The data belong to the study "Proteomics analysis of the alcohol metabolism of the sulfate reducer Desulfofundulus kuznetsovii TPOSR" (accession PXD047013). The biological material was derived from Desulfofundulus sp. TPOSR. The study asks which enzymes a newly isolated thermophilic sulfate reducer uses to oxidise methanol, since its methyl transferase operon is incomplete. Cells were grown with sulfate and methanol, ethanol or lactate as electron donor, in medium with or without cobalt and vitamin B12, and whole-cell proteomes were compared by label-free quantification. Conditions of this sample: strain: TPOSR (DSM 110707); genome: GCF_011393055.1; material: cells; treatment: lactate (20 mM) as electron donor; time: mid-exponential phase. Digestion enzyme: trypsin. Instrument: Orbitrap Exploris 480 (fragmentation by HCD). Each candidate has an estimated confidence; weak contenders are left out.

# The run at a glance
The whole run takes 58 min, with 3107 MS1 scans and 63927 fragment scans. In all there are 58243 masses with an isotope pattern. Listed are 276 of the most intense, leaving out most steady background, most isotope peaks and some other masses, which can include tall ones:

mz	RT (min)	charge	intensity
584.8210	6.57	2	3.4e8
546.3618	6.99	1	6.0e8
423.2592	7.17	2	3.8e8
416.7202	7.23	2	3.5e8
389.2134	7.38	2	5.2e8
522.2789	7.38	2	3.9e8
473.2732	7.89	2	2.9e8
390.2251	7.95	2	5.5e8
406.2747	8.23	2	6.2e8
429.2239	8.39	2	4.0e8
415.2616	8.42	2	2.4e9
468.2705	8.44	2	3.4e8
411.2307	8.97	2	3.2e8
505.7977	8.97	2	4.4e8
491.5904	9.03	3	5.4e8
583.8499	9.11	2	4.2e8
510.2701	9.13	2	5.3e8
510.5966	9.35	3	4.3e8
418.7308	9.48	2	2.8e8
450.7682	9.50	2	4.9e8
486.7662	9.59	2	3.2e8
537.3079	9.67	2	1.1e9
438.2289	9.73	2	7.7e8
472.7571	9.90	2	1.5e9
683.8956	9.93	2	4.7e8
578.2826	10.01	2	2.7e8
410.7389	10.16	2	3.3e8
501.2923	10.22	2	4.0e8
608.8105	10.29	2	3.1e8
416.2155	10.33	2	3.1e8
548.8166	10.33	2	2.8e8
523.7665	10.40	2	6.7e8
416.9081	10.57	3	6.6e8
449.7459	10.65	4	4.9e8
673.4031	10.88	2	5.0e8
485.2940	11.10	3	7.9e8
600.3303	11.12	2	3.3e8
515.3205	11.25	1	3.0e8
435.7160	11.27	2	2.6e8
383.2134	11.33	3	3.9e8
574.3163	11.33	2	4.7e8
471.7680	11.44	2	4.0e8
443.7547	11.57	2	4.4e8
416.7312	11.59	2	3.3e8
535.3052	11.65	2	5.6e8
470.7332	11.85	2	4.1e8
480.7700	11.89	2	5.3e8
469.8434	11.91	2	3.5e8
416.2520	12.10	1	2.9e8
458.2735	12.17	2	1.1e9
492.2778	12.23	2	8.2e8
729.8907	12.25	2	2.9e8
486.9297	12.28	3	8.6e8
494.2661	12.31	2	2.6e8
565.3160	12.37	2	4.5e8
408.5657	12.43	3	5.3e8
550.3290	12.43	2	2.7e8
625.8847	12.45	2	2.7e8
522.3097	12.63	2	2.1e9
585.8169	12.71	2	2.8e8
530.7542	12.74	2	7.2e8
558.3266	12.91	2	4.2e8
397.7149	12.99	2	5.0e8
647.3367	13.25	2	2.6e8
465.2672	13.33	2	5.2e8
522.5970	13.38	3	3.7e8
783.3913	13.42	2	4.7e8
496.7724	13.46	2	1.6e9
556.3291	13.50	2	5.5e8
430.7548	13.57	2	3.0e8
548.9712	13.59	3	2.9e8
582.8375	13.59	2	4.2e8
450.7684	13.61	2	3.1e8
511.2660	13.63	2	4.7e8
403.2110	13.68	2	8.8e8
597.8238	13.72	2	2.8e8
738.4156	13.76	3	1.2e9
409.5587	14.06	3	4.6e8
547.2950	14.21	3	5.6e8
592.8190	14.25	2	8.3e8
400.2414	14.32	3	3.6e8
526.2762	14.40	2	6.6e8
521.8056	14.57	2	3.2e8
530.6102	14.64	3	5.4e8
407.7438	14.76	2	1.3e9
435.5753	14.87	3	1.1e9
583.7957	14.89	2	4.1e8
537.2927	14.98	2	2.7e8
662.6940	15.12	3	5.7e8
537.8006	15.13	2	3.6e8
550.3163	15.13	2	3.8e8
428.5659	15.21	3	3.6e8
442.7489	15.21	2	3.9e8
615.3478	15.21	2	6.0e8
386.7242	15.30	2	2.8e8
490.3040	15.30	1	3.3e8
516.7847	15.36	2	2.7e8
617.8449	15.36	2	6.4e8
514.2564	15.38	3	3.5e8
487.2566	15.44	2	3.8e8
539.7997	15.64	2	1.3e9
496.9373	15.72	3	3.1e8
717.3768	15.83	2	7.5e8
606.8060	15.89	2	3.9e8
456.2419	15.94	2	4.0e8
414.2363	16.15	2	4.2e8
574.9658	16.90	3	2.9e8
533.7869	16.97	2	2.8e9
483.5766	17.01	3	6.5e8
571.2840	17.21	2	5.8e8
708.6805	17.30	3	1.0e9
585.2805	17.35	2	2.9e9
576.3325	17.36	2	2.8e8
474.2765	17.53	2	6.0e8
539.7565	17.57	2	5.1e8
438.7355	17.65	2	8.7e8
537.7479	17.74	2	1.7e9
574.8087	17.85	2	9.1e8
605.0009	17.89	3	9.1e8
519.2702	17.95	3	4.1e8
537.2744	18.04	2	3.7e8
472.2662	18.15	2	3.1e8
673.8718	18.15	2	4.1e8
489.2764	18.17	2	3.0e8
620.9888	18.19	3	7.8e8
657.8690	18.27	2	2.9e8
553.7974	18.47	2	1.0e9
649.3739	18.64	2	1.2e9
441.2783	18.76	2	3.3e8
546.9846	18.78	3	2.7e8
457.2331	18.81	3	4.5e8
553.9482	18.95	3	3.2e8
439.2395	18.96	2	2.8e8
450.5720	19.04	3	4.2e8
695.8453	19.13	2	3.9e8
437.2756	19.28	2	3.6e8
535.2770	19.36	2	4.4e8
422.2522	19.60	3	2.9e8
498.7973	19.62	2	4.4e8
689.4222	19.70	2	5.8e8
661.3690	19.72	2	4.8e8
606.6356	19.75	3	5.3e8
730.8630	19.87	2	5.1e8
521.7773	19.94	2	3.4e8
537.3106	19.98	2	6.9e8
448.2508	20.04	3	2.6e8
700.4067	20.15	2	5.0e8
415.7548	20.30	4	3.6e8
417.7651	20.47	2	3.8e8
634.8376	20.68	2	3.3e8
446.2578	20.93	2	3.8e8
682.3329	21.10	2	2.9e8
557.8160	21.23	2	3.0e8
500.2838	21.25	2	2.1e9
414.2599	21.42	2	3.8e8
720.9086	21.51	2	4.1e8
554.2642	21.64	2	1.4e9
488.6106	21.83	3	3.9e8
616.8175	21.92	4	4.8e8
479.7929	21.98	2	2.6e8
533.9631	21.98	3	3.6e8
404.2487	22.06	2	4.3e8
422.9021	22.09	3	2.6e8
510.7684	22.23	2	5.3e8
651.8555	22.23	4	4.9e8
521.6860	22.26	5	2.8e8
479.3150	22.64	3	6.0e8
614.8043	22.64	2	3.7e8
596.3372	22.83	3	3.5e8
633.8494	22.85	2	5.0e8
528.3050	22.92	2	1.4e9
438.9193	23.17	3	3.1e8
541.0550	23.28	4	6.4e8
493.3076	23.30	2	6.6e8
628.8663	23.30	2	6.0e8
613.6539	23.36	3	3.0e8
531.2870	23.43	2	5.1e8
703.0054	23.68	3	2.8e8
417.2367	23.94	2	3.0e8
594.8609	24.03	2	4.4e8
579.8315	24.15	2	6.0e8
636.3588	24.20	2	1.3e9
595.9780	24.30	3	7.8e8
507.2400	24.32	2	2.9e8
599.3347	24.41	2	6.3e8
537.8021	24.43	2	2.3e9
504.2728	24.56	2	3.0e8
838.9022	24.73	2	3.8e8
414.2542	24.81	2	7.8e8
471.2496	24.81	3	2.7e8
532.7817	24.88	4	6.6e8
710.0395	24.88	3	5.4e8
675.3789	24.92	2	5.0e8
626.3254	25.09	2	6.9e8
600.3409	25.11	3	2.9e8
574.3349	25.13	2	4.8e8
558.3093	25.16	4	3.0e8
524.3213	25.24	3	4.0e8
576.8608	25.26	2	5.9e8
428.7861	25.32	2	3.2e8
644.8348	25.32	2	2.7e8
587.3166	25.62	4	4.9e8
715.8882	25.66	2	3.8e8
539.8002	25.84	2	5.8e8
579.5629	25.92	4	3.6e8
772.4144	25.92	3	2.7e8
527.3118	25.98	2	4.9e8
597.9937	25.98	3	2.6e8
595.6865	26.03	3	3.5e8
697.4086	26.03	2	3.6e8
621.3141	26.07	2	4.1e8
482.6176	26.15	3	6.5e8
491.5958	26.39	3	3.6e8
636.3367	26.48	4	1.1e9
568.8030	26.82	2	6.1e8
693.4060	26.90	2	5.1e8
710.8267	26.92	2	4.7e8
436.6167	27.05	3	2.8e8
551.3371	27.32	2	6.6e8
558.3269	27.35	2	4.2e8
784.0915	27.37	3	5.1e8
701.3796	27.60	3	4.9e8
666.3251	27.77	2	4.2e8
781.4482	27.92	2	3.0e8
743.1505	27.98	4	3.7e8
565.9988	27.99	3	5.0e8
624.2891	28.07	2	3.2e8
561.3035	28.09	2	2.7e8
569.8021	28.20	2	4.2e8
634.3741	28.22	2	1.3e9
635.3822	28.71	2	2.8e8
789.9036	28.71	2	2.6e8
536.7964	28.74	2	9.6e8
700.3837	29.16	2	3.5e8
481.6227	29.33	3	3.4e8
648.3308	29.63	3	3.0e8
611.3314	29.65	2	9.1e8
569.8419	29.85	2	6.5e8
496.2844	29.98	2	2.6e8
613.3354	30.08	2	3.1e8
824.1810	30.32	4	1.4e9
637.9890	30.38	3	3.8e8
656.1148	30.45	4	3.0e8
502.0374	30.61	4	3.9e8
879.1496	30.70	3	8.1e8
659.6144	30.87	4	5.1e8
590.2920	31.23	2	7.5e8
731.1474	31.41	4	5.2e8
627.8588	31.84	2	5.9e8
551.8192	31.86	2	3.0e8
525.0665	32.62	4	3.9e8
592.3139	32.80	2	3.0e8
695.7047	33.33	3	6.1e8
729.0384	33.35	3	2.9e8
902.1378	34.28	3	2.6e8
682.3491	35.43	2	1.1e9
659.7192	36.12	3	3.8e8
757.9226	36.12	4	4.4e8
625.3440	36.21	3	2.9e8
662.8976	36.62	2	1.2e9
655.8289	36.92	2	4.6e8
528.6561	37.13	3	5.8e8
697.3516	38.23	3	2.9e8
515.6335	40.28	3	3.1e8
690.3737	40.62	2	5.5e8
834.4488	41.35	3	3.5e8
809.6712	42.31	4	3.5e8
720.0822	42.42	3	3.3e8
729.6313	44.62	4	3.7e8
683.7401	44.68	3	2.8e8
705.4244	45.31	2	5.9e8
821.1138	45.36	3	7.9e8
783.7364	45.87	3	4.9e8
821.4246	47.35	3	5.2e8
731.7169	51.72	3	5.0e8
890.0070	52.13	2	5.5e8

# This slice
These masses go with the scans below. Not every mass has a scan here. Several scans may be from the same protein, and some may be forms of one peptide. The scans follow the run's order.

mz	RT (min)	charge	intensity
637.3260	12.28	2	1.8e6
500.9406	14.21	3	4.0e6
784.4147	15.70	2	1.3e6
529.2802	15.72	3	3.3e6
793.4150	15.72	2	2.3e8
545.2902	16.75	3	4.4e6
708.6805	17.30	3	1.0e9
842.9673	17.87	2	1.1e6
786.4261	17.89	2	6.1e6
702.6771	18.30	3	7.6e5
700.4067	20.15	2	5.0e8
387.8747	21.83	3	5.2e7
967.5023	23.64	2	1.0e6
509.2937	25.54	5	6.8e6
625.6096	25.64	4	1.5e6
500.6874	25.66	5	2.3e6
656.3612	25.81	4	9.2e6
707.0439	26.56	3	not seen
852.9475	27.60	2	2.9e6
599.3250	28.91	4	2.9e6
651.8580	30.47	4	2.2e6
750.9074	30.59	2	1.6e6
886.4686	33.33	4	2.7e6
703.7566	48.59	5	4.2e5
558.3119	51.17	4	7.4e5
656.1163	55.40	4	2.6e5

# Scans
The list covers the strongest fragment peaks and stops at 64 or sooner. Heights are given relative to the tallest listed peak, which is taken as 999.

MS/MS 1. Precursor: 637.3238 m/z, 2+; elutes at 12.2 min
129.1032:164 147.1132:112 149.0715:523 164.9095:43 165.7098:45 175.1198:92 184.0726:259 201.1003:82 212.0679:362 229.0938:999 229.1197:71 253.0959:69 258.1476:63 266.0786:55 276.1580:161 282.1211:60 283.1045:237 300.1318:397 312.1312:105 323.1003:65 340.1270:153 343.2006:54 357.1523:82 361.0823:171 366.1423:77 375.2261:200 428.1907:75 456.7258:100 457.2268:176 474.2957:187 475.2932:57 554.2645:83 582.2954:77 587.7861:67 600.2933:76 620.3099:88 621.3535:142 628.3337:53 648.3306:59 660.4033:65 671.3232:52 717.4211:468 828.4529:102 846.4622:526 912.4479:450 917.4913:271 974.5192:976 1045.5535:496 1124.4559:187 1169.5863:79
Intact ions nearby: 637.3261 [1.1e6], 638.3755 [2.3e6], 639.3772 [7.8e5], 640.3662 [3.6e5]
Matched peaks: {"129.10": "y1-H2O", "147.11": "y1", "201.10": "a2", "212.07": "b2-NH3", "229.09": "b2", "229.12": "VE internal", "258.15": "y2-H2O", "276.16": "y2", "282.12": "b3-H2O", "283.10": "b3-NH3", "300.13": "b3", "340.13": "b4-NH3", "343.20": "GSVV internal", "357.15": "b4", "375.23": "y3", "428.19": "b5", "474.30": "y4", "660.40": "y6", "717.42": "y7", "828.45": "y8-H2O", "846.46": "y8", "917.49": "y9", "974.52": "y10", "1045.55": "y11"}
ID: NNAGAEGSVVVEK (prob. 0.99)
Protein: Chaperonin GroEL (groEL, A0A1M6E6S5, Desulfofundulus thermosubterraneus)

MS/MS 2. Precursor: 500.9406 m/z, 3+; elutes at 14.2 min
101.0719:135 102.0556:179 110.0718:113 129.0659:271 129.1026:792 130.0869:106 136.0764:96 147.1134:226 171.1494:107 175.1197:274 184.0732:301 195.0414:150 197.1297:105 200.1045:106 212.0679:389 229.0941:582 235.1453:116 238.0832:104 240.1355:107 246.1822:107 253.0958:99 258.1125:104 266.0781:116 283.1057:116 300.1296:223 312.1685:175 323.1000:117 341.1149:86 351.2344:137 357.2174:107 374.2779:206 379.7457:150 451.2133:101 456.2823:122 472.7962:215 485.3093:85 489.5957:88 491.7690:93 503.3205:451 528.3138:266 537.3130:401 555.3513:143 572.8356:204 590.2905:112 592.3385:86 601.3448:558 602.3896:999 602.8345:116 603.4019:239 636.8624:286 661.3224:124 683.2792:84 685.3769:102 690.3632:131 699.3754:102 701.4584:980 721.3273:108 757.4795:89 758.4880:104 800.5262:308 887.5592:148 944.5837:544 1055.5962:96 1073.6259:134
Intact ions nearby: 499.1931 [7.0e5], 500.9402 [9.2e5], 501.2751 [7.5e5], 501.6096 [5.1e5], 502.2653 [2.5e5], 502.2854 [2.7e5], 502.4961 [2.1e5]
Relative to scan 1, the neutral mass is about 227.17 Da heavier. The peaks in common include that scan's b2, b3 and y1. Shifted by that mass: that scan's y2 to 503.32 (y4 here), y3 to 602.39 (y5 here), y4 to 701.46 (y6 here), y6 to 887.56 (y8 here), y7 to 944.58 (y9 here).
Matched peaks: {"101.07": "AG-CO internal", "102.06": "immonium E", "129.07": "AG internal", "129.10": "y1-H2O", "130.09": "y1-NH3", "147.11": "y1", "200.10": "AGA internal", "212.07": "b2-NH3", "229.09": "b2", "246.18": "y2", "283.11": "b3-NH3", "300.13": "b3", "351.23": "y6 2+", "357.22": "VEK internal", "374.28": "y3", "456.28": "VVEK internal", "472.80": "y9 2+", "485.31": "y4-H2O", "503.32": "y4", "528.31": "y10-H2O 2+", "537.31": "y10 2+", "572.84": "y11 2+", "592.34": "y12-H2O 2+", "601.34": "y12 2+", "602.39": "y5", "636.86": "y13 2+", "683.28": "b8-H2O", "685.38": "y14-NH3 2+", "701.46": "y6", "800.53": "y7", "887.56": "y8", "944.58": "y9", "1073.63": "y10"}
ID: NNAGAEGSVVVEKVK (prob. 0.99)
Protein: Chaperonin GroEL (groEL, A0A1M6E6S5, Desulfofundulus thermosubterraneus)

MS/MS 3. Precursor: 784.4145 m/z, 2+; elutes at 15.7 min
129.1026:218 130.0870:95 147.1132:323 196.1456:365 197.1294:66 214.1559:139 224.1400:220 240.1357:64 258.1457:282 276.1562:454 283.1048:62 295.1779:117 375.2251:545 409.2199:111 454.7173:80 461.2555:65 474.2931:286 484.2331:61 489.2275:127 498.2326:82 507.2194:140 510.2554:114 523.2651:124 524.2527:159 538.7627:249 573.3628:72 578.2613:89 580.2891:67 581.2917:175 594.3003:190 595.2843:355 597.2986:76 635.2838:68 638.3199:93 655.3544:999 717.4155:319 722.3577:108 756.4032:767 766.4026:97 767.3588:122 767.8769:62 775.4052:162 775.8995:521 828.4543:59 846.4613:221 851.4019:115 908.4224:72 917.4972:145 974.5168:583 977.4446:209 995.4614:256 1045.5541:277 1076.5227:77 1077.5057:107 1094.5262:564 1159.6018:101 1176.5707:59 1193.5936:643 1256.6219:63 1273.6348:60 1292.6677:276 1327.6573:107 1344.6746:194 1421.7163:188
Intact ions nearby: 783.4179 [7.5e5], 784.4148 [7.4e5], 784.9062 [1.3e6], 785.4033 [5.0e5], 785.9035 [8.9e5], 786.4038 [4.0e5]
Matched peaks: nothing assigned
ID: not identified

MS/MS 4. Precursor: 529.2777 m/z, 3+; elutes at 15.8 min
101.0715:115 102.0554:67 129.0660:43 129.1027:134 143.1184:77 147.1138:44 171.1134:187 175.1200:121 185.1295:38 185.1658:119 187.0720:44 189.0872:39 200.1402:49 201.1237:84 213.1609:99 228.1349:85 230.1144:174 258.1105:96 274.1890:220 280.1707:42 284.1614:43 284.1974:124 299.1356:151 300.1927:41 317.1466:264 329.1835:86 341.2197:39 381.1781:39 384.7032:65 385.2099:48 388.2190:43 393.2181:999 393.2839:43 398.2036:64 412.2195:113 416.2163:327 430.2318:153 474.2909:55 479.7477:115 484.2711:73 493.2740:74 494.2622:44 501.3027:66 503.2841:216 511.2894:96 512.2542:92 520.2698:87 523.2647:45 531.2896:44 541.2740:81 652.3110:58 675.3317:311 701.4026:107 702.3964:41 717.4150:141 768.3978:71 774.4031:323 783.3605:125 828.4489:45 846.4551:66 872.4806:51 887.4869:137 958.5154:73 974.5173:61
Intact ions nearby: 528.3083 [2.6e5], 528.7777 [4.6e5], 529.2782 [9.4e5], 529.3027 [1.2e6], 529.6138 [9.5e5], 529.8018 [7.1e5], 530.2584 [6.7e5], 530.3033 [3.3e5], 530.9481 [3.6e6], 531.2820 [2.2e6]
Compared with scan 1, the neutral mass is about 312.18 Da heavier. Shared peaks include scan 1's y1, y4, y7, y8 and y10. Shifted by that mass: that scan's b2 to 541.27 (b5 here).
Matched peaks: {"101.07": "a1", "102.06": "immonium E", "129.10": "y1-H2O", "147.11": "y1", "474.29": "y4", "541.27": "b5", "652.31": "b7-NH3", "717.42": "y7", "828.45": "y8-H2O", "846.46": "y8", "974.52": "y10"}
ID: QIANNAGAEGSVVVEK (prob. 0.90)
Protein: Chaperonin GroEL (groEL, A0A1M6E6S5, Desulfofundulus thermosubterraneus)

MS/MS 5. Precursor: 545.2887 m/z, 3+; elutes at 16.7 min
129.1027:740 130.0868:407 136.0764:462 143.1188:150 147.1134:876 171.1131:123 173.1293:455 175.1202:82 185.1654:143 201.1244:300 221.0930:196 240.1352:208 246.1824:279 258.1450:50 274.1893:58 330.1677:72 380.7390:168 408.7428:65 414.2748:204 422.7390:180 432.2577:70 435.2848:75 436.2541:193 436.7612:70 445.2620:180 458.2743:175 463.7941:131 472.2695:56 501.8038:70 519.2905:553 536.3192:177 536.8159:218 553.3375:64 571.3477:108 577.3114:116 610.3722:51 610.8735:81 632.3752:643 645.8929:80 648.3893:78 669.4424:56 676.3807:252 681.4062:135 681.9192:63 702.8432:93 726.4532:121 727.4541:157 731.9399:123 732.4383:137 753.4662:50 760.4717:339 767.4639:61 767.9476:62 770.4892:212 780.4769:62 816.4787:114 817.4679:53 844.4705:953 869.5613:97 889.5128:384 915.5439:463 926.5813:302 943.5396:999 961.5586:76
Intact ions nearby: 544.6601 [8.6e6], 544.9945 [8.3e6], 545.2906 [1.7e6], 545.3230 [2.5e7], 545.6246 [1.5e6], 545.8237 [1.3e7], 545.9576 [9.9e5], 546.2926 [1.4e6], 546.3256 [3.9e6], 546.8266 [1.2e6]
Matched peaks: {"129.10": "y1-H2O", "130.09": "y1-NH3", "147.11": "y1", "185.17": "a2", "258.15": "y2-H2O", "702.84": "y13-NH3 2+"}
ID: VIQVGAATETEMKEK (prob. 0.50)
Protein: Chaperonin GroEL (groEL, A0A1M6E6S5, Desulfofundulus thermosubterraneus), if the peptide is right

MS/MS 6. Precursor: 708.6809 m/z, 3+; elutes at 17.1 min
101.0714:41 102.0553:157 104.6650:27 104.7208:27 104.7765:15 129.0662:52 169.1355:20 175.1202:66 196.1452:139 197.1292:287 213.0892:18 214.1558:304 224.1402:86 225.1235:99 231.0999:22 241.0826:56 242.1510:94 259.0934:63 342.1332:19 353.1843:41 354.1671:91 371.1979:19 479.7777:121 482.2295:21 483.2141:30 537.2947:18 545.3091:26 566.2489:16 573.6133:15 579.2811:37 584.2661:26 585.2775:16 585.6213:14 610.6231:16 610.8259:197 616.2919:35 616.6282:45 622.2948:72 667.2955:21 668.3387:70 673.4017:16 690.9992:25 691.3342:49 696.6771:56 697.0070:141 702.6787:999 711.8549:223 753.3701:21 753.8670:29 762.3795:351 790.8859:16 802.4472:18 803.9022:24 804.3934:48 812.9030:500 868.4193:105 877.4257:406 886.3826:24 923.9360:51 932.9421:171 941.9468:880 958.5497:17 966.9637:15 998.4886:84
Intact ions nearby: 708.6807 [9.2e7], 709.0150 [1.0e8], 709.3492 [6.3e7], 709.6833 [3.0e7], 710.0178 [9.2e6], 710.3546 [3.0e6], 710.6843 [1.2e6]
Matched peaks: {"101.07": "a1", "102.06": "immonium E", "175.12": "y1", "213.09": "ET-H2O internal", "214.16": "a2", "224.14": "b2-H2O", "225.12": "b2-NH3", "231.10": "ET internal", "241.08": "EE-H2O internal", "242.15": "b2", "259.09": "EE internal", "353.18": "b3-H2O", "354.17": "b3-NH3", "371.20": "b3", "479.78": "y7 2+", "482.23": "b4-H2O", "483.21": "b4-NH3", "537.29": "y8 2+", "545.31": "y4", "610.83": "y9 2+", "668.34": "y10 2+", "673.40": "y5", "702.68": "prec-H2O 3+", "711.85": "y11 2+", "753.37": "y12-H2O 2+", "753.87": "y12-NH3 2+", "762.38": "y12 2+", "802.45": "y6", "803.90": "y13-H2O 2+", "804.39": "y13-NH3 2+", "812.90": "y13 2+", "868.42": "y14-H2O 2+", "877.43": "y14 2+", "886.38": "b8-H2O", "932.94": "y15-H2O 2+", "941.95": "y15 2+", "958.55": "y7", "998.49": "y16 2+"}
ID: QIEETTSDFDREKLQER (prob. 0.99)
Protein: Chaperonin GroEL (groEL, A0A1M6E6S5, Desulfofundulus thermosubterraneus)

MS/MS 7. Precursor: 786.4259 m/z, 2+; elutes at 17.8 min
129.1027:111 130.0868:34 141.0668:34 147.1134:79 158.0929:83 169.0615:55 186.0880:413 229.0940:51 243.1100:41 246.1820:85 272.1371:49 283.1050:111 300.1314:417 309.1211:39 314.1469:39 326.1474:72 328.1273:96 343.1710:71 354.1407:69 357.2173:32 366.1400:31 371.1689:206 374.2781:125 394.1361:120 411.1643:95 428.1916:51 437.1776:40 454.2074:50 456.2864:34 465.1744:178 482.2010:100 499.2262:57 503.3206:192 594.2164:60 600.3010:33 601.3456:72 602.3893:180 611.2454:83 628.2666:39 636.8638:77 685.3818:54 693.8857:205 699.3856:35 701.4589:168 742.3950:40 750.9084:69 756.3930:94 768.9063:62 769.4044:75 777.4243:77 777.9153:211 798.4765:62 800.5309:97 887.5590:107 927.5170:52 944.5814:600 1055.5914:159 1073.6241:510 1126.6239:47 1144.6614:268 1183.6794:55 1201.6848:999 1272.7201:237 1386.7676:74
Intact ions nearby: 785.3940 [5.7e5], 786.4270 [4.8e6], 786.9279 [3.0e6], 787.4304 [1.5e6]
Compared with scan 2, this peptide measures about 71.04 Da heavier. The peaks in common include scan 2's y5, y6, y7, y8, y9, y10, y12 2+ and y13 2+. Shifted by that mass: scan 2's b2 to 300.13 (b3 here), b3 to 371.17 (b4 here).
Matched peaks: {"129.10": "y1-H2O", "130.09": "y1-NH3", "147.11": "y1", "158.09": "a2", "169.06": "b2-NH3", "186.09": "b2", "229.09": "NN internal", "243.11": "NAG internal", "246.18": "y2", "272.14": "a3", "283.11": "b3-NH3", "300.13": "b3", "314.15": "NAGA internal", "343.17": "a4", "354.14": "b4-NH3", "357.22": "VEK internal", "371.17": "b4", "374.28": "y3", "411.16": "b5-NH3", "428.19": "b5", "456.29": "VVEK internal", "482.20": "b6-NH3", "499.23": "b6", "503.32": "y4", "601.35": "y12 2+", "602.39": "y5", "611.25": "b7-NH3", "628.27": "b7", "636.86": "y13 2+", "693.89": "y14 2+", "701.46": "y6", "742.40": "y15-NH3 2+", "750.91": "y15 2+", "777.42": "prec-H2O 2+", "777.92": "prec-NH3 2+", "800.53": "y7", "887.56": "y8", "944.58": "y9", "1073.62": "y10", "1144.66": "y11", "1183.68": "y12-H2O", "1201.68": "y12", "1272.72": "y13", "1386.77": "y14"}
ID: ANNAGAEGSVVVEKVK (prob. 0.99)
Protein: Chaperonin GroEL (groEL, A0A1M6E6S5, Desulfofundulus thermosubterraneus)

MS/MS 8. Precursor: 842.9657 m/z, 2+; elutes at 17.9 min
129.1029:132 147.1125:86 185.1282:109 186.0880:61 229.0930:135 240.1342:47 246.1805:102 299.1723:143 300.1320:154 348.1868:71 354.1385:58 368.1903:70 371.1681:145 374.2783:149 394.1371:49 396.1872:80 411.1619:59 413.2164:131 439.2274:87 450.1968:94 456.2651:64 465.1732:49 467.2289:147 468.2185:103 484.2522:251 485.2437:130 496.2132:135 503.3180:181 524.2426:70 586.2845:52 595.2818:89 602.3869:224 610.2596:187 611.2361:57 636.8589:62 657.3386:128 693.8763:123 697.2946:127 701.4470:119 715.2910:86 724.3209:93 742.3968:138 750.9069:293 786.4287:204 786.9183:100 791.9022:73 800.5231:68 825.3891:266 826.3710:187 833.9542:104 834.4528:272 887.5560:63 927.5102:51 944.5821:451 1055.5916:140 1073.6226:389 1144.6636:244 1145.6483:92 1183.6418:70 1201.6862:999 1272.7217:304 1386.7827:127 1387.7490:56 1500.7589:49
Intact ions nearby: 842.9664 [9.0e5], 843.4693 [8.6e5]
Against scan 7, the neutral mass is about 113.08 Da heavier. The two peak together, so the shorter may have broken off the longer in the ion source. Recurring here: scan 7's y10, y11, y12, y13, y13 2+, y14, y14 2+ and y15 2+. Moved by the same mass: scan 7's b2 to 299.17 (b3 here), b3 to 413.22 (b4 here), b4 to 484.25 (b5 here).
Matched peaks: {"129.10": "y1-H2O", "147.11": "y1", "185.13": "b2", "186.09": "AN internal", "229.09": "NN internal", "246.18": "y2", "299.17": "b3", "300.13": "ANN internal", "371.17": "ANNA internal", "374.28": "y3", "396.19": "b4-NH3", "413.22": "b4", "467.23": "b5-NH3", "484.25": "b5", "503.32": "y4", "524.24": "b6-NH3", "595.28": "b7-NH3", "602.39": "y5", "636.86": "y13 2+", "693.88": "y14 2+", "701.45": "y6", "724.32": "b8-NH3", "742.40": "y15-NH3 2+", "750.91": "y15 2+", "786.43": "y16 2+", "800.52": "y7", "833.95": "prec-H2O 2+", "834.45": "prec-NH3 2+", "887.56": "y8", "944.58": "y9", "1055.59": "y10-H2O", "1073.62": "y10", "1144.66": "y11", "1201.69": "y12", "1272.72": "y13", "1386.78": "y14"}
ID: IANNAGAEGSVVVEKVK (prob. 0.99)
Protein: Chaperonin GroEL (groEL, A0A1M6E6S5, Desulfofundulus thermosubterraneus)

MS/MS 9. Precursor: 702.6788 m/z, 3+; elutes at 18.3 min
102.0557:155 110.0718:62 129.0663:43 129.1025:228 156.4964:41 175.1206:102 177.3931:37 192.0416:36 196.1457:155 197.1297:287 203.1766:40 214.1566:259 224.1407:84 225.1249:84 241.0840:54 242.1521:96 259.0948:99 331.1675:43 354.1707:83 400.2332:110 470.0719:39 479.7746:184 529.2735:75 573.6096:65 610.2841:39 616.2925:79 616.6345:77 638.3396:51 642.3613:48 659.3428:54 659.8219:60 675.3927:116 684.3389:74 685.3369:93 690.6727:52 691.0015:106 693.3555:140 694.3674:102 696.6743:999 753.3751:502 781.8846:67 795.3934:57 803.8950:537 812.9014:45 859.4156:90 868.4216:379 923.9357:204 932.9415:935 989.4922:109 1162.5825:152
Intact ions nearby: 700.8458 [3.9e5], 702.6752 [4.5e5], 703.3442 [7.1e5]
Matched peaks: {"102.06": "immonium E", "175.12": "y1", "214.16": "a2", "224.14": "b2-H2O", "225.12": "b2-NH3", "241.08": "EE-H2O internal", "242.15": "b2", "259.09": "EE internal", "354.17": "b3-NH3", "479.77": "y7 2+", "659.34": "y10 2+", "696.67": "prec-H2O 3+", "753.38": "y12 2+", "795.39": "y13-NH3 2+", "803.90": "y13 2+", "859.42": "y14-H2O 2+", "868.42": "y14 2+", "923.94": "y15-H2O 2+", "932.94": "y15 2+", "989.49": "y16 2+"}
ID: QIEETTSDFD(-18.01)REKLQER (prob. 0.40); alternatively QIEETTSD(-18.01)FDREKLQER (prob. 0.30); alternatively QIEETT(-18.01)SDFDREKLQER (prob. 0.05); alternatively QIEETTS(-18.01)DFDREKLQER (prob. 0.05)
Protein: Chaperonin GroEL (groEL, A0A1M6E6S5, Desulfofundulus thermosubterraneus)

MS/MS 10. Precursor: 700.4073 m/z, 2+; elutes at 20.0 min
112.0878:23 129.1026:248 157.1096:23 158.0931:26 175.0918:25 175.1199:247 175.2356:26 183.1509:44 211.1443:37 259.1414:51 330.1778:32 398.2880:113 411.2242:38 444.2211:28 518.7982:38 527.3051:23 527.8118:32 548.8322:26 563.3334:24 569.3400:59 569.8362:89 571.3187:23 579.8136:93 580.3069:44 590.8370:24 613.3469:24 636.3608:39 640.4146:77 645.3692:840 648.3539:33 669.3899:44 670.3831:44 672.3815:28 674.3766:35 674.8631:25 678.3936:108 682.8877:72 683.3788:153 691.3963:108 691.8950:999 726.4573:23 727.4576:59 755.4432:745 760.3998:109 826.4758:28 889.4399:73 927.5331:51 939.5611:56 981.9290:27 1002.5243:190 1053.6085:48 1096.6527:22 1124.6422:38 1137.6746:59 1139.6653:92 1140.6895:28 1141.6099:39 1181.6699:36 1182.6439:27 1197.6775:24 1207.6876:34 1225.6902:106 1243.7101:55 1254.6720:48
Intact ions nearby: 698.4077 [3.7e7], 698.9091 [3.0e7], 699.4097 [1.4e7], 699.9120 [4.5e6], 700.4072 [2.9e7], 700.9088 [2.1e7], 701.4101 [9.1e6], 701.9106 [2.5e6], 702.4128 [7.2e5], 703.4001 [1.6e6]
Matched peaks: {"112.09": "immonium R-NH3", "157.11": "y1-H2O", "158.09": "y1-NH3", "175.12": "y1", "259.14": "y2-NH3", "330.18": "y3-NH3", "398.29": "b3", "444.22": "y4-NH3", "518.80": "b9-NH3 2+", "527.31": "b9 2+", "579.81": "y10 2+", "613.35": "b11 2+", "636.36": "y11 2+", "640.41": "b5", "645.37": "y6", "691.40": "prec-H2O 2+", "691.90": "prec-NH3 2+", "755.44": "b6", "760.40": "y7", "826.48": "b7", "889.44": "y8", "939.56": "b8", "1002.52": "y9", "1053.61": "b9", "1096.65": "a10", "1124.64": "b10", "1141.61": "y10-NH3", "1207.69": "b11-H2O", "1225.69": "b11", "1254.67": "y11-NH3"}
ID: KLRIEDALNATR (prob. 0.99)
Protein: Chaperonin GroEL (groEL, A0A1M6E6S5, Desulfofundulus thermosubterraneus)

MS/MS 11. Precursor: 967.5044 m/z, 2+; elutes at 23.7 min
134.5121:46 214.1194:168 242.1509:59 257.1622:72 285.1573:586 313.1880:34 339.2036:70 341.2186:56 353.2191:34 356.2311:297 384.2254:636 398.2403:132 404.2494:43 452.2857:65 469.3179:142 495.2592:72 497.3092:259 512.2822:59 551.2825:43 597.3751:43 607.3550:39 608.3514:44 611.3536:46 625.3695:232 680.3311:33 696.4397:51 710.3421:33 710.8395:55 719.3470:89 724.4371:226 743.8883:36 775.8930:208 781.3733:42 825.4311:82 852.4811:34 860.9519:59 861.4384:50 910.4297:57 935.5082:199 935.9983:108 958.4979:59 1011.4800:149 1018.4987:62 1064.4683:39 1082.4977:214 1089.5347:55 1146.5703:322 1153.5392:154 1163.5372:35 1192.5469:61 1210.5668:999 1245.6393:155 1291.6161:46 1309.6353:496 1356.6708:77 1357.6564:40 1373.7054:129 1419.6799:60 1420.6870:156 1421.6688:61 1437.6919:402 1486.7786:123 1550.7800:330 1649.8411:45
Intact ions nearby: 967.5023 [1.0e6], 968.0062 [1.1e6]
Matched peaks: {"214.12": "b3", "242.15": "IQ internal", "257.16": "a4", "285.16": "b4", "341.22": "VIQ internal", "356.23": "a5", "384.23": "b5", "398.24": "IQVG internal", "404.25": "y3", "469.32": "a6", "497.31": "b6", "551.28": "y4", "597.38": "a7", "607.36": "b7-H2O", "608.35": "b7-NH3", "625.37": "b7", "680.33": "y5", "696.44": "a8", "710.34": "y13-H2O 2+", "710.84": "y13-NH3 2+", "719.35": "y13 2+", "724.44": "b8", "743.89": "y14-CH4SO 2+", "775.89": "y14 2+", "781.37": "y6", "825.43": "y15 2+", "852.48": "b10", "860.95": "y16 2+", "910.43": "y7", "935.51": "prec-CH4SO 2+", "958.50": "prec-H2O 2+", "1011.48": "y8", "1082.50": "y9", "1146.57": "y11-CH4SO", "1153.54": "y10", "1192.55": "y11-H2O", "1210.57": "y11", "1245.64": "y12-CH4SO", "1291.62": "y12-H2O", "1309.64": "y12", "1419.68": "y13-H2O", "1420.69": "y13-NH3", "1437.69": "y13", "1486.78": "y14-CH4SO", "1550.78": "y14", "1649.84": "y15"}
ID: GGVAVIQVGAATETEM(+15.99)KEK (prob. 0.99)
Protein: Chaperonin GroEL (groEL, A0A1M6E6S5, Desulfofundulus thermosubterraneus)

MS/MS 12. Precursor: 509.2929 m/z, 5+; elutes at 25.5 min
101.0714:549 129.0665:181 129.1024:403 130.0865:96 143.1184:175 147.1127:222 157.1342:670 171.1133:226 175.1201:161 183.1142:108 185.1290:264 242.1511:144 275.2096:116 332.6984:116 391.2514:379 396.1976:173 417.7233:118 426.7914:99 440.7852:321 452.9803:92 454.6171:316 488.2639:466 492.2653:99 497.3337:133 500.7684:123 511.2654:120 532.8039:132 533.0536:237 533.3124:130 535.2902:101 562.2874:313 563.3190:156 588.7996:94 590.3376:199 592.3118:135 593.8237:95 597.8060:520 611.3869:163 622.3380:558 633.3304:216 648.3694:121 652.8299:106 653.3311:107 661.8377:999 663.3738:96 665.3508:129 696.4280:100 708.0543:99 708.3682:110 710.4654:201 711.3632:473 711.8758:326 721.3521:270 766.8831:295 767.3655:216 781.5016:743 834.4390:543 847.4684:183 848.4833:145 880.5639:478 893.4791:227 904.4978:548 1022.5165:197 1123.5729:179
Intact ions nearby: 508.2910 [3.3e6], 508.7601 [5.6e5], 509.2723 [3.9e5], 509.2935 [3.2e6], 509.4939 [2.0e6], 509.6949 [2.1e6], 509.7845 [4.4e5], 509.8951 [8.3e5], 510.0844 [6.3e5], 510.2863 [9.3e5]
Matched peaks: {"101.07": "immonium Q", "129.07": "AG internal", "129.10": "y1-H2O", "130.09": "y1-NH3", "143.12": "VA-CO internal", "147.11": "y1", "157.13": "a2", "171.11": "VA internal", "185.13": "b2", "242.15": "IQ internal", "275.21": "y2", "391.25": "b9 2+", "440.79": "b10 2+", "497.33": "b11 2+", "562.29": "y9 2+", "588.80": "y10-H2O 2+", "597.81": "y10 2+", "611.39": "b7", "633.33": "y11 2+", "652.83": "y12-H2O 2+", "653.33": "y12-NH3 2+", "661.84": "y12 2+", "663.37": "y5", "710.47": "b8", "711.36": "y13 2+", "766.88": "y14-NH3 2+", "781.50": "b9", "880.56": "b10", "893.48": "y7", "1022.52": "y8", "1123.57": "y9"}
ID: LAKLAGGVAVIQVGAATETEMKEKK (prob. 0.99)
Protein: Chaperonin GroEL (groEL, A0A1M6E6S5, Desulfofundulus thermosubterraneus)

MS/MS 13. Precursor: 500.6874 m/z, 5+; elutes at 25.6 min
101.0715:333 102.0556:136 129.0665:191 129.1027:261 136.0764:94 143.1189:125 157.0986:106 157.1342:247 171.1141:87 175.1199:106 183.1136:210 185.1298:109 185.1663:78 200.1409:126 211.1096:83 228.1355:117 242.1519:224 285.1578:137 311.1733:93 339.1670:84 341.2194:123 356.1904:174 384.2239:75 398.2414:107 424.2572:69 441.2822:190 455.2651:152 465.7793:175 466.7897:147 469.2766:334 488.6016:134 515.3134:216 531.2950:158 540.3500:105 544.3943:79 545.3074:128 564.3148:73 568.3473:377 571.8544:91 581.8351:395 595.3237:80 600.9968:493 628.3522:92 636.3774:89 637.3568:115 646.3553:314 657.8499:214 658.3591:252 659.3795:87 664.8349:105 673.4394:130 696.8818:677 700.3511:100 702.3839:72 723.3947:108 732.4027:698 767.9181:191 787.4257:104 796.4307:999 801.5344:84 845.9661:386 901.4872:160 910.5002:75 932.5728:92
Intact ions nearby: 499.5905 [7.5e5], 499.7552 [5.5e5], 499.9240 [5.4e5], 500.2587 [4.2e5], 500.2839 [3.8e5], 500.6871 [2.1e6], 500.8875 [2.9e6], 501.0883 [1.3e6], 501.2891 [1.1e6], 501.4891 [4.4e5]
Matched peaks: {"101.07": "immonium Q", "102.06": "immonium E", "129.07": "AG internal", "129.10": "GV-CO internal", "143.12": "VA-CO internal", "157.10": "GV internal", "157.13": "a2", "171.11": "VA internal", "175.12": "y1", "185.13": "b2", "200.14": "y3-NH3 2+", "228.14": "QV internal", "242.15": "b3", "285.16": "QVG internal", "341.22": "VIQ internal", "398.24": "b5", "441.28": "a6", "466.79": "y7 2+", "469.28": "b6", "488.60": "y12 3+", "531.30": "y14 3+", "540.35": "a7", "544.39": "y4", "564.31": "y15 3+", "568.35": "b7", "581.84": "y9 2+", "637.36": "y10-H2O 2+", "646.36": "y10 2+", "673.44": "y5", "696.88": "y11 2+", "723.39": "y12-H2O 2+", "732.40": "y12 2+", "767.92": "y13 2+", "787.43": "y14-H2O 2+", "796.43": "y14 2+", "801.53": "y6", "845.97": "y15 2+", "901.49": "y16-NH3 2+", "932.57": "y7"}
ID: LAGGVAVIQVGAATETEMKEKKLR (prob. 0.99)
Protein: Chaperonin GroEL (groEL, A0A1M6E6S5, Desulfofundulus thermosubterraneus)

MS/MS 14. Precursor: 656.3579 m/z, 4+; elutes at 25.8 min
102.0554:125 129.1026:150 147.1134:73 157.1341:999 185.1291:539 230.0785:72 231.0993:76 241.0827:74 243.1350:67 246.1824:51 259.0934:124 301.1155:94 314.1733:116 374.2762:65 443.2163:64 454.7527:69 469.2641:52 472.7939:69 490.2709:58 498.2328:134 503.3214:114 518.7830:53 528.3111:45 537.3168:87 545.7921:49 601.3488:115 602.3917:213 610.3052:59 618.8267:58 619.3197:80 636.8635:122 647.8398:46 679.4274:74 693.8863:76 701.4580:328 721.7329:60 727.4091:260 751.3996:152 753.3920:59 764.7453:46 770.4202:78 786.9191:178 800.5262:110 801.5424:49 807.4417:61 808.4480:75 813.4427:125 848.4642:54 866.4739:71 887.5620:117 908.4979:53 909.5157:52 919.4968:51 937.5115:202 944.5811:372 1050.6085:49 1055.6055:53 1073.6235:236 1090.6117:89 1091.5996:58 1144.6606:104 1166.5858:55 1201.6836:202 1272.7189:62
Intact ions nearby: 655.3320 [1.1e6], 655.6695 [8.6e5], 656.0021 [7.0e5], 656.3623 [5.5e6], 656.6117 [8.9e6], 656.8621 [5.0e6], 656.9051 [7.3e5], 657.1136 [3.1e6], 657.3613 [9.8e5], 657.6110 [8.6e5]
Compared with scan 8, the neutral mass is about 937.49 Da heavier. The peaks in common include scan 8's y8, y9, y10, y11, y12, y13, y13 2+ and y14 2+.
Matched peaks: {"102.06": "immonium E", "129.10": "y1-H2O", "147.11": "y1", "157.13": "a2", "185.13": "b2", "230.08": "N(+0.98)N internal", "231.10": "EE-CO internal", "241.08": "EE-H2O internal", "243.14": "LE internal", "246.18": "y2", "259.09": "EE internal", "301.12": "AN(+0.98)N internal", "314.17": "b3", "374.28": "y3", "443.22": "b4", "469.26": "b8 2+", "472.79": "y9 2+", "503.32": "y4", "528.31": "y10-H2O 2+", "537.32": "y10 2+", "601.35": "y12 2+", "602.39": "y5", "636.86": "y13 2+", "679.43": "PLRQIA internal", "693.89": "y14 2+", "701.46": "y6", "727.41": "y21 3+", "751.40": "y15 2+", "770.42": "y22 3+", "786.92": "y16 2+", "800.53": "y7", "813.44": "y23 3+", "887.56": "y8", "909.52": "a8", "919.50": "b8-H2O", "937.51": "b8", "944.58": "y9", "1050.61": "b9", "1055.61": "y10-H2O", "1073.62": "y10", "1090.61": "y21 2+", "1144.66": "y11", "1201.68": "y12", "1272.72": "y13"}
ID: ALEEPLRQIAN(+0.98)NAGAEGSVVVEKVK (prob. 0.90); alternatively ALEEPLRQIANN(+0.98)AGAEGSVVVEKVK (prob. 0.05)
Protein: Chaperonin GroEL (groEL, A0A1M6E6S5, Desulfofundulus thermosubterraneus)

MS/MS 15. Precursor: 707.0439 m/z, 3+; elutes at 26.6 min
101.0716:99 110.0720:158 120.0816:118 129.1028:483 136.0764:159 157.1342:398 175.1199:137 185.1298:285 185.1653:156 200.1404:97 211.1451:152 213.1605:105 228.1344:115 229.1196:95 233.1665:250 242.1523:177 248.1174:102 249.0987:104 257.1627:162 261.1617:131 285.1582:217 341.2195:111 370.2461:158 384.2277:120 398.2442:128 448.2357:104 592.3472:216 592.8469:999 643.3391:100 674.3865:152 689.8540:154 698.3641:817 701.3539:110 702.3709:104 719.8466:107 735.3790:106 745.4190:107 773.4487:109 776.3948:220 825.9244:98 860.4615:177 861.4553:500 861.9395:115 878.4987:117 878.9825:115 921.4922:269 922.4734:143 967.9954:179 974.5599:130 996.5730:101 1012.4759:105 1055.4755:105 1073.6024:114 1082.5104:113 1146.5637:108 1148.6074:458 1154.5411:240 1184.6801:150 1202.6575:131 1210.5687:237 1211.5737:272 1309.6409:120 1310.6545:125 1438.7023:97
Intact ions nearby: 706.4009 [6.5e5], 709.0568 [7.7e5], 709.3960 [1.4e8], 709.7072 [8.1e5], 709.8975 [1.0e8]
Compared with scan 11, the neutral mass is about 185.12 Da heavier. Recurring here: that scan's y9, y11 and y12.
Matched peaks: {"129.10": "y1-H2O", "157.13": "a2", "185.13": "b2", "242.15": "b3", "370.25": "a5", "398.24": "b5", "719.85": "y13 2+", "776.39": "y14 2+", "825.92": "y15 2+", "968.00": "y19 2+", "1082.51": "y9", "1210.57": "y11", "1211.57": "y11 isotope", "1309.64": "y12", "1310.65": "y12 isotope"}
ID: LAGGVAVIQ(+0.98)VGAATETEM(+15.99)KEK (prob. 0.98)
Protein: Chaperonin GroEL (groEL, A0A1M6E6S5, Desulfofundulus thermosubterraneus)

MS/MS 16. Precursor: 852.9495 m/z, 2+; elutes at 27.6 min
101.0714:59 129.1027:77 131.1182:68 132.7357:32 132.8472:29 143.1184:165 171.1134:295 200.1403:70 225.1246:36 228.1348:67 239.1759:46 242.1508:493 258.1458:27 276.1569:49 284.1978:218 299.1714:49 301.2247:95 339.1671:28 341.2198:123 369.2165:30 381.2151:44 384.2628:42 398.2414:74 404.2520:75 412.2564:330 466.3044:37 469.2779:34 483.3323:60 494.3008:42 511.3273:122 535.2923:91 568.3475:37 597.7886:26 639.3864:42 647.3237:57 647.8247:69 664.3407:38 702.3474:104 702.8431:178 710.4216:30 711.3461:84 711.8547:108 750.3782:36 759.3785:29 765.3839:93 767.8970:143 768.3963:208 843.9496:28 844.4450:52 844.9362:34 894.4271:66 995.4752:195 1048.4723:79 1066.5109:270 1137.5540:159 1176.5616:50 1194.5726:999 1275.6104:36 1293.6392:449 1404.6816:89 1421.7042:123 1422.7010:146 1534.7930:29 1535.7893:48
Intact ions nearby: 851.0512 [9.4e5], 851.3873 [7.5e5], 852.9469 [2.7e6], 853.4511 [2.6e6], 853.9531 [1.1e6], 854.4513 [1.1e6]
Matched peaks: {"101.07": "immonium Q", "129.10": "y1-H2O", "143.12": "a2", "171.11": "b2", "200.14": "QV-CO internal", "228.13": "QV internal", "242.15": "IQ internal", "258.15": "y2-H2O", "276.16": "y2", "284.20": "b3", "299.17": "VGAA internal", "341.22": "VIQ internal", "384.26": "a4", "398.24": "IQVG internal", "404.25": "y3", "412.26": "b4", "483.33": "a5", "494.30": "b5-NH3", "511.33": "b5", "535.29": "y4", "568.35": "b6", "597.79": "y11 2+", "639.39": "b7", "647.32": "y12 2+", "647.82": "y12 2+ isotope", "664.34": "y5", "702.35": "y13-H2O 2+", "702.84": "y13-NH3 2+", "710.42": "b8", "759.38": "y14-NH3 2+", "765.38": "y6", "767.90": "y14 2+", "768.40": "y14 2+ isotope", "843.95": "prec-H2O 2+", "844.45": "prec-H2O 2+ isotope", "894.43": "y7", "995.48": "y8", "1066.51": "y9", "1137.55": "y10", "1176.56": "y11-H2O", "1194.57": "y11", "1293.64": "y12", "1404.68": "y13-NH3", "1421.70": "y13", "1422.70": "y13 isotope", "1534.79": "y14", "1535.79": "y14 isotope"}
ID: AVIQVGAATETEMKEK (prob. 0.99)
Protein: Chaperonin GroEL (groEL, A0A1M6E6S5, Desulfofundulus thermosubterraneus)

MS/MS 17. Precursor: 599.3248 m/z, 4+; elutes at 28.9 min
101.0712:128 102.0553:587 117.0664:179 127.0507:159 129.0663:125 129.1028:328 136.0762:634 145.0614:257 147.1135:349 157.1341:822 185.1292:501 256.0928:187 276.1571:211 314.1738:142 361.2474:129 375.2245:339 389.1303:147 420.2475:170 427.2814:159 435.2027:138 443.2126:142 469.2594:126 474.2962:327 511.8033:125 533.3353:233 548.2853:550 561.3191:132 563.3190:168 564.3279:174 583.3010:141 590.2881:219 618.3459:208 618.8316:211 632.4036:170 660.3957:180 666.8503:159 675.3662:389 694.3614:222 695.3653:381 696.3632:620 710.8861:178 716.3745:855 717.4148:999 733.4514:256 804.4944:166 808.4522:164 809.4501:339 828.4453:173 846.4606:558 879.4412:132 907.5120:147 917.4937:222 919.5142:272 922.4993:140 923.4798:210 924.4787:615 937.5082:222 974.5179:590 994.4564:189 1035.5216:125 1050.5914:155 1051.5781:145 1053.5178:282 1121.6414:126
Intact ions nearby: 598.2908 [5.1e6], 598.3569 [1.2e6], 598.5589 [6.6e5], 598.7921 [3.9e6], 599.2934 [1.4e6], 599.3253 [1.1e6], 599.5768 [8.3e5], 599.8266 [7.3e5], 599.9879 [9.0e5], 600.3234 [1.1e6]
Relative to scan 4, this peptide measures about 808.46 Da heavier. The peaks in common include scan 4's y1, y4, y7, y8 and y10.
Matched peaks: {"101.07": "immonium Q", "102.06": "immonium E", "117.07": "GS-CO internal", "127.05": "GS-H2O internal", "129.07": "AG internal", "129.10": "y1-H2O", "145.06": "GS internal", "147.11": "y1", "157.13": "a2", "185.13": "b2", "276.16": "y2", "314.17": "b3", "375.22": "y3", "443.21": "b4", "469.26": "b8 2+", "474.30": "y4", "561.32": "b10 2+", "618.35": "b11 2+", "660.40": "y6", "666.85": "b12-NH3 2+", "675.37": "b12 2+", "694.36": "y20 3+", "710.89": "b13 2+", "717.41": "y7", "809.45": "b7", "828.45": "y8-H2O", "846.46": "y8", "917.49": "y9", "919.51": "b8-H2O", "937.51": "b8", "974.52": "y10", "1050.59": "b9", "1121.64": "b10"}
ID: ALEEPLRQIANNAGAEGSVVVEK (prob. 0.99)
Protein: Chaperonin GroEL (groEL, A0A1M6E6S5, Desulfofundulus thermosubterraneus)
Apparently also in the isolation window: RYDLPAYDATVLTATK, 3+, precursor 599.99. Ions: y4 420.25, b3 435.20, y5 533.34, b4 548.29, y6 632.40, b6 716.37, y7 733.45, b7 879.44

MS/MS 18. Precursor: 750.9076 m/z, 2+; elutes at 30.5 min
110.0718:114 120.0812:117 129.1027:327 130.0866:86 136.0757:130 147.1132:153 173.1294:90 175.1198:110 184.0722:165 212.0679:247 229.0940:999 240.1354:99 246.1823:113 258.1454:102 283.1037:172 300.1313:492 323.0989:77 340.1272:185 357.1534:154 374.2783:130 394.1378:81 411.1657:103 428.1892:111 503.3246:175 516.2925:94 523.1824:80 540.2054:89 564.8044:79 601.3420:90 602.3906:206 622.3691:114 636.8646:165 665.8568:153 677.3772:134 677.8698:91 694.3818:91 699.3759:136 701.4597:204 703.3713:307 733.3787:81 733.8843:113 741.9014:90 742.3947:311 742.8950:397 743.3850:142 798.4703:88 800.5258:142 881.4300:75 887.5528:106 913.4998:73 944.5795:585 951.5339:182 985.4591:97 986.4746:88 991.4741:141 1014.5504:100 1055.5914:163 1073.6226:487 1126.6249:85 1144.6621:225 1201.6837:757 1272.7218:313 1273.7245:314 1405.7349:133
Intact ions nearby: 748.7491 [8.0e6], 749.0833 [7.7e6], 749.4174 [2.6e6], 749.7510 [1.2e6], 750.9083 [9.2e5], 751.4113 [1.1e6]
The same neutral mass as scan 2, at another charge, but 16 min later. Recurring here: scan 2's y5, y6, y7, y8, y9, y10, y12 2+ and y13 2+.
Matched peaks: {"129.10": "y1-H2O", "130.09": "y1-NH3", "147.11": "y1", "212.07": "b2-NH3", "229.09": "b2", "240.14": "EK-H2O internal", "246.18": "y2", "258.15": "EK internal", "283.10": "b3-NH3", "300.13": "b3", "340.13": "b4-NH3", "357.15": "b4", "374.28": "y3", "411.17": "b5-NH3", "428.19": "b5", "503.32": "y4", "540.21": "b6-NH3", "601.34": "y12 2+", "602.39": "y5", "636.86": "y13 2+", "701.46": "y6", "741.90": "prec-H2O 2+", "742.39": "prec-NH3 2+", "742.90": "prec-NH3 2+ isotope", "800.53": "y7", "887.55": "y8", "944.58": "y9", "1073.62": "y10", "1144.66": "y11", "1201.68": "y12", "1272.72": "y13", "1273.72": "y13 isotope"}
ID: NNAGAEGSVVVEKVK (prob. 0.99)
Protein: Chaperonin GroEL (groEL, A0A1M6E6S5, Desulfofundulus thermosubterraneus)

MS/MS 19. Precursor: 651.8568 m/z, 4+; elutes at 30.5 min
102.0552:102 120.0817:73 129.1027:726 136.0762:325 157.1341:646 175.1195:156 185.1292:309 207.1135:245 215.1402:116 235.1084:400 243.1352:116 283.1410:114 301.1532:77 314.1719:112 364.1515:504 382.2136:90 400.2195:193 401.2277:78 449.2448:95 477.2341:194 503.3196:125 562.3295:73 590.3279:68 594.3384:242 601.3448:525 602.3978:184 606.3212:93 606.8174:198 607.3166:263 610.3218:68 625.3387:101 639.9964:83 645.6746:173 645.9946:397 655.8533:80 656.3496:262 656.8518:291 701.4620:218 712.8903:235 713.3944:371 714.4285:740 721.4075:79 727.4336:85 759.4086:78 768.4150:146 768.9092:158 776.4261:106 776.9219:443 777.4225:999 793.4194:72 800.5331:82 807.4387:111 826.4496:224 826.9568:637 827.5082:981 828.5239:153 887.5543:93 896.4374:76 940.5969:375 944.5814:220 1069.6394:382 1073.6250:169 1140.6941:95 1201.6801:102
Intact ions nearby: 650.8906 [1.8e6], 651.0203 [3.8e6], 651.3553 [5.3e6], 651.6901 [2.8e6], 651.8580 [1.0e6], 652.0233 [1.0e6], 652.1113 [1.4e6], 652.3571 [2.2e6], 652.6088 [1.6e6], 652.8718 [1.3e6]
Matched peaks: {"102.06": "immonium E", "129.10": "y1-H2O", "157.13": "a2", "185.13": "b2", "314.17": "b3", "401.23": "y12 3+", "503.32": "y4", "601.34": "y12 2+", "602.40": "y5", "701.46": "y6", "721.41": "y21 3+", "768.91": "y16-H2O 2+", "800.53": "y7", "807.44": "y23 3+", "887.55": "y8", "944.58": "y9", "1073.63": "y10", "1201.68": "y12"}
ID: ALEEPLRQIAN(-17.03)NAGAEGSVVVEKVK (prob. 0.10); alternatively ALEEPLRQIANN(-17.03)AGAEGSVVVEKVK (prob. 0.10); alternatively ALEEPLRQ(-17.03)IANNAGAEGSVVVEKVK (prob. 0.10)
Protein: Chaperonin GroEL (groEL, A0A1M6E6S5, Desulfofundulus thermosubterraneus), if the peptide is right

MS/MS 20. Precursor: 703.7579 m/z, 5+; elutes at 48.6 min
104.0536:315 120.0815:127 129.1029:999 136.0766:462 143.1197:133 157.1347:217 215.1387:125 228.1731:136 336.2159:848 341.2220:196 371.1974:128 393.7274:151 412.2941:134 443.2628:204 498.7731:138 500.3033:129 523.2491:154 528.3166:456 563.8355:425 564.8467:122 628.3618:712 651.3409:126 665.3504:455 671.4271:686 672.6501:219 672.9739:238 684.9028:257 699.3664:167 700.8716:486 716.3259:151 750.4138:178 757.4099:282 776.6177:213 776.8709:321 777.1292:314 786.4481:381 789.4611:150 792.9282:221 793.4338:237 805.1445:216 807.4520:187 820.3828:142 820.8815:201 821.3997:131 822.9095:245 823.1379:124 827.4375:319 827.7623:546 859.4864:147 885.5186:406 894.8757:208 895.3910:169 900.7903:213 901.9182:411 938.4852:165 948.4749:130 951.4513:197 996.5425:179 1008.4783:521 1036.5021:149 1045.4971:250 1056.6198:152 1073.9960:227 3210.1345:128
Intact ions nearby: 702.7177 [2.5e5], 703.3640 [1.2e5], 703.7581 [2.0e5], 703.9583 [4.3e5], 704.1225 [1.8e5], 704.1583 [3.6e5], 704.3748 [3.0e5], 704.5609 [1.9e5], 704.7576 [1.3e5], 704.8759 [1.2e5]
Matched peaks: {"104.05": "immonium M", "120.08": "immonium F", "136.08": "immonium Y", "215.14": "LT internal", "228.17": "b2", "336.22": "y6 2+", "341.22": "AGIV internal", "371.20": "IEAG internal", "393.73": "y7 2+", "412.29": "b4", "443.26": "y8 2+", "528.32": "y10 2+", "563.84": "y11 2+", "628.36": "y12 2+", "671.43": "y6", "684.90": "y13 2+", "750.41": "y14 2+", "786.45": "y7", "807.45": "y15 2+", "820.38": "b16 2+", "820.88": "b16 2+ isotope", "885.52": "y8", "901.92": "b17 2+", "951.45": "b18 2+", "1008.48": "b19 2+", "1074.00": "b20 2+"}
ID: VKALPDGMGFNALTGEYVNMIEAGIVDPAKVTR with a potassium ion in place of a proton (+37.956 Da) (unlocalised) (prob. 0.40)
Protein: Chaperonin GroEL (groEL, A0A1M6E6S5, Desulfofundulus thermosubterraneus), if the peptide is right

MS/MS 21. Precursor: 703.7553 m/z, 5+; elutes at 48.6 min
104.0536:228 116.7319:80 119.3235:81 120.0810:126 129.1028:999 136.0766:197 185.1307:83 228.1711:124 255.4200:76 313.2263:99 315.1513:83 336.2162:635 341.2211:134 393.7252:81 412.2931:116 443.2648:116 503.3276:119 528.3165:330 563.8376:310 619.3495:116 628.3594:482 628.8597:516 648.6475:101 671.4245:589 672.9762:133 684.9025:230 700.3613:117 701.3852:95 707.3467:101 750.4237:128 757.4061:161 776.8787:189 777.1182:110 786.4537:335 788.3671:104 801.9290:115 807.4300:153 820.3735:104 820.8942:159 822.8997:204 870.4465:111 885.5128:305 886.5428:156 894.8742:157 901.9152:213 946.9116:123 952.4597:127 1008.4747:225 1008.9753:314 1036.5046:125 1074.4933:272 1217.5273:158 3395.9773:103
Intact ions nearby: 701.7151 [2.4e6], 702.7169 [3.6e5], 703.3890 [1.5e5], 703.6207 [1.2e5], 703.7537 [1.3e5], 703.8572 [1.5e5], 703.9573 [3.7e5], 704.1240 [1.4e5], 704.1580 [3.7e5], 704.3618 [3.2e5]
Matched peaks: {"104.05": "immonium M", "120.08": "immonium F", "136.08": "immonium Y", "185.13": "AL internal", "228.17": "b2", "313.23": "KAL internal", "336.22": "y6 2+", "341.22": "AGIV internal", "393.73": "y7 2+", "412.29": "b4", "443.26": "y8 2+", "503.33": "y4", "528.32": "y10 2+", "563.84": "y11 2+", "619.35": "y12-H2O 2+", "628.36": "y12 2+", "628.86": "y12 2+ isotope", "671.42": "y6", "684.90": "y13 2+", "700.36": "prec-NH3 5+", "750.42": "y14 2+", "786.45": "y7", "807.43": "y15 2+", "820.37": "b16 2+", "885.51": "y8", "901.92": "b17 2+", "1008.47": "b19 2+", "1008.98": "b19 2+ isotope"}
ID: VKALPDGMGFNALTGEYVNMIEAGIVDPAKVTR plus a calcium ion in place of two protons (+37.947 Da), site not determined (prob. 0.40)
Protein: Chaperonin GroEL (groEL, A0A1M6E6S5, Desulfofundulus thermosubterraneus), if the peptide is right

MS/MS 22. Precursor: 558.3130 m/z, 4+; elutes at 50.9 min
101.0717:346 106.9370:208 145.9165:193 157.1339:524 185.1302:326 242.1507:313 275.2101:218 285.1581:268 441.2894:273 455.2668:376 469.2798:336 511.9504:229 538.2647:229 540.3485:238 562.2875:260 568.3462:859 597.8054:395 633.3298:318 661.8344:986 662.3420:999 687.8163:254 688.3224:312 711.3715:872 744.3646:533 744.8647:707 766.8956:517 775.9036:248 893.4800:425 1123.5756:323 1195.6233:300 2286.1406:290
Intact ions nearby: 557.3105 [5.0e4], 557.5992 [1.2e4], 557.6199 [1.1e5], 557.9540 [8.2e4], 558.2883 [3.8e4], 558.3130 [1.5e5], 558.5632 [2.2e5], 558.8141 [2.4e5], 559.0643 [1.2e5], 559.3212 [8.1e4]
Relative to scan 13, the neutral mass is about 269.18 Da lighter. The peaks in common include scan 13's b2, b3, b6 and b7. Moved by the same mass, divided by the ion's charge: scan 13's y4 to 275.21 (y2 here), y11 2+ to 562.29 (y9 2+ here), y12 2+ to 597.81 (y10 2+ here), y13 2+ to 633.33 (y11 2+ here), y14 2+ to 661.83 (y12 2+ here).
Matched peaks: {"101.07": "immonium Q", "157.13": "a2", "185.13": "b2", "242.15": "b3", "275.21": "y2", "285.16": "QVG internal", "469.28": "b6", "540.35": "a7", "562.29": "y9 2+", "568.35": "b7", "597.81": "y10 2+", "633.33": "y11 2+", "661.83": "y12 2+", "662.34": "y12 2+ isotope", "711.37": "y13 2+", "766.90": "y14-NH3 2+", "893.48": "y7", "1123.58": "y9"}
ID: LAGGVAVIQVGAATETEMKEKK (prob. 0.99)
Protein: Chaperonin GroEL (groEL, A0A1M6E6S5, Desulfofundulus thermosubterraneus)

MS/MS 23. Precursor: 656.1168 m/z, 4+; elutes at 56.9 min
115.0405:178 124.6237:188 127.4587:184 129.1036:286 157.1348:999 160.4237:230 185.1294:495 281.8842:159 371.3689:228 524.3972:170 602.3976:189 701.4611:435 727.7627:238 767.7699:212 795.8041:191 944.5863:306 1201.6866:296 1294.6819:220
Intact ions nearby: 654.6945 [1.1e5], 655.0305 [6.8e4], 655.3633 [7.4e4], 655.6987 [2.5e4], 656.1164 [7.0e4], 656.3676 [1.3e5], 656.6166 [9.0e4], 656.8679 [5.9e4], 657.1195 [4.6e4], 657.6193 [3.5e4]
Against scan 14, the neutral mass is about 0.96 Da lighter. Recurring here: scan 14's b2, y5, y6, y9 and y12.
Matched peaks: {"129.10": "y1-H2O", "157.13": "a2", "185.13": "b2", "602.40": "y5", "701.46": "y6", "944.59": "y9", "1201.69": "y12"}
ID: ALEEPLRQIANNAGAEGSVVVEKVK (prob. 0.60)
Protein: Chaperonin GroEL (groEL, A0A1M6E6S5, Desulfofundulus thermosubterraneus), if the peptide is right

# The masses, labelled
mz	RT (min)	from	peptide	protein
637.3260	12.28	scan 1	NNAGAEGSVVVEK	groEL
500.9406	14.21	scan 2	NNAGAEGSVVVEKVK	groEL
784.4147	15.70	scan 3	unknown	-
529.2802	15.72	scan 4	QIANNAGAEGSVVVEK	groEL
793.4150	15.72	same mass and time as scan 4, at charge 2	QIANNAGAEGSVVVEK	groEL
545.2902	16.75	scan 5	VIQVGAATETEMKEK (uncertain)	groEL, if the peptide is right
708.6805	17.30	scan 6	QIEETTSDFDREKLQER	groEL
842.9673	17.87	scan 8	IANNAGAEGSVVVEKVK	groEL
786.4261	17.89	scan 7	ANNAGAEGSVVVEKVK	groEL
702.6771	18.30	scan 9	QIEETTSDFD(-18.01)REKLQER (site uncertain)	groEL
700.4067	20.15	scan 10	KLRIEDALNATR	groEL
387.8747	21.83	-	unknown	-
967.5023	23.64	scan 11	GGVAVIQVGAATETEM(+15.99)KEK	groEL
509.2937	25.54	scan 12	LAKLAGGVAVIQVGAATETEMKEKK	groEL
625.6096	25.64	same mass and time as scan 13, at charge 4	LAGGVAVIQVGAATETEMKEKKLR	groEL
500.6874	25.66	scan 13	LAGGVAVIQVGAATETEMKEKKLR	groEL
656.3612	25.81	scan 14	ALEEPLRQIAN(+0.98)NAGAEGSVVVEKVK (site uncertain)	groEL
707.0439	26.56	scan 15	LAGGVAVIQ(+0.98)VGAATETEM(+15.99)KEK	groEL
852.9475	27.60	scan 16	AVIQVGAATETEMKEK	groEL
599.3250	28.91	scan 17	ALEEPLRQIANNAGAEGSVVVEK	groEL
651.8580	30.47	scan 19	ALEEPLRQIAN(-17.03)NAGAEGSVVVEKVK (only a guess)	groEL, if the peptide is right
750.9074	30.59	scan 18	NNAGAEGSVVVEKVK	groEL
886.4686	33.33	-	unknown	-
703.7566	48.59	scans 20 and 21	VKALPDGMGFNALTGEYVNMIEAGIVDPAKVTR with a potassium ion in place of a proton (+37.956 Da); the site is not settled (only a guess)	groEL, if the peptide is right
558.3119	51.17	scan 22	LAGGVAVIQVGAATETEMKEKK	groEL
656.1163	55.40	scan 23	ALEEPLRQIANNAGAEGSVVVEKVK (uncertain)	groEL, if the peptide is right

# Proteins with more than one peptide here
- Scans 1, 2, 4, 6, 7, 8, 9, 10, 11, 12, 13, 14, 15, 16, 17, 18 and 22: 15 peptides of Chaperonin GroEL (groEL, A0A1M6E6S5, Desulfofundulus thermosubterraneus). These scans cover residues 351-403 and 445-469 of its 539 residues. Scans 5, 19, 20, 21 and 23 may belong here too.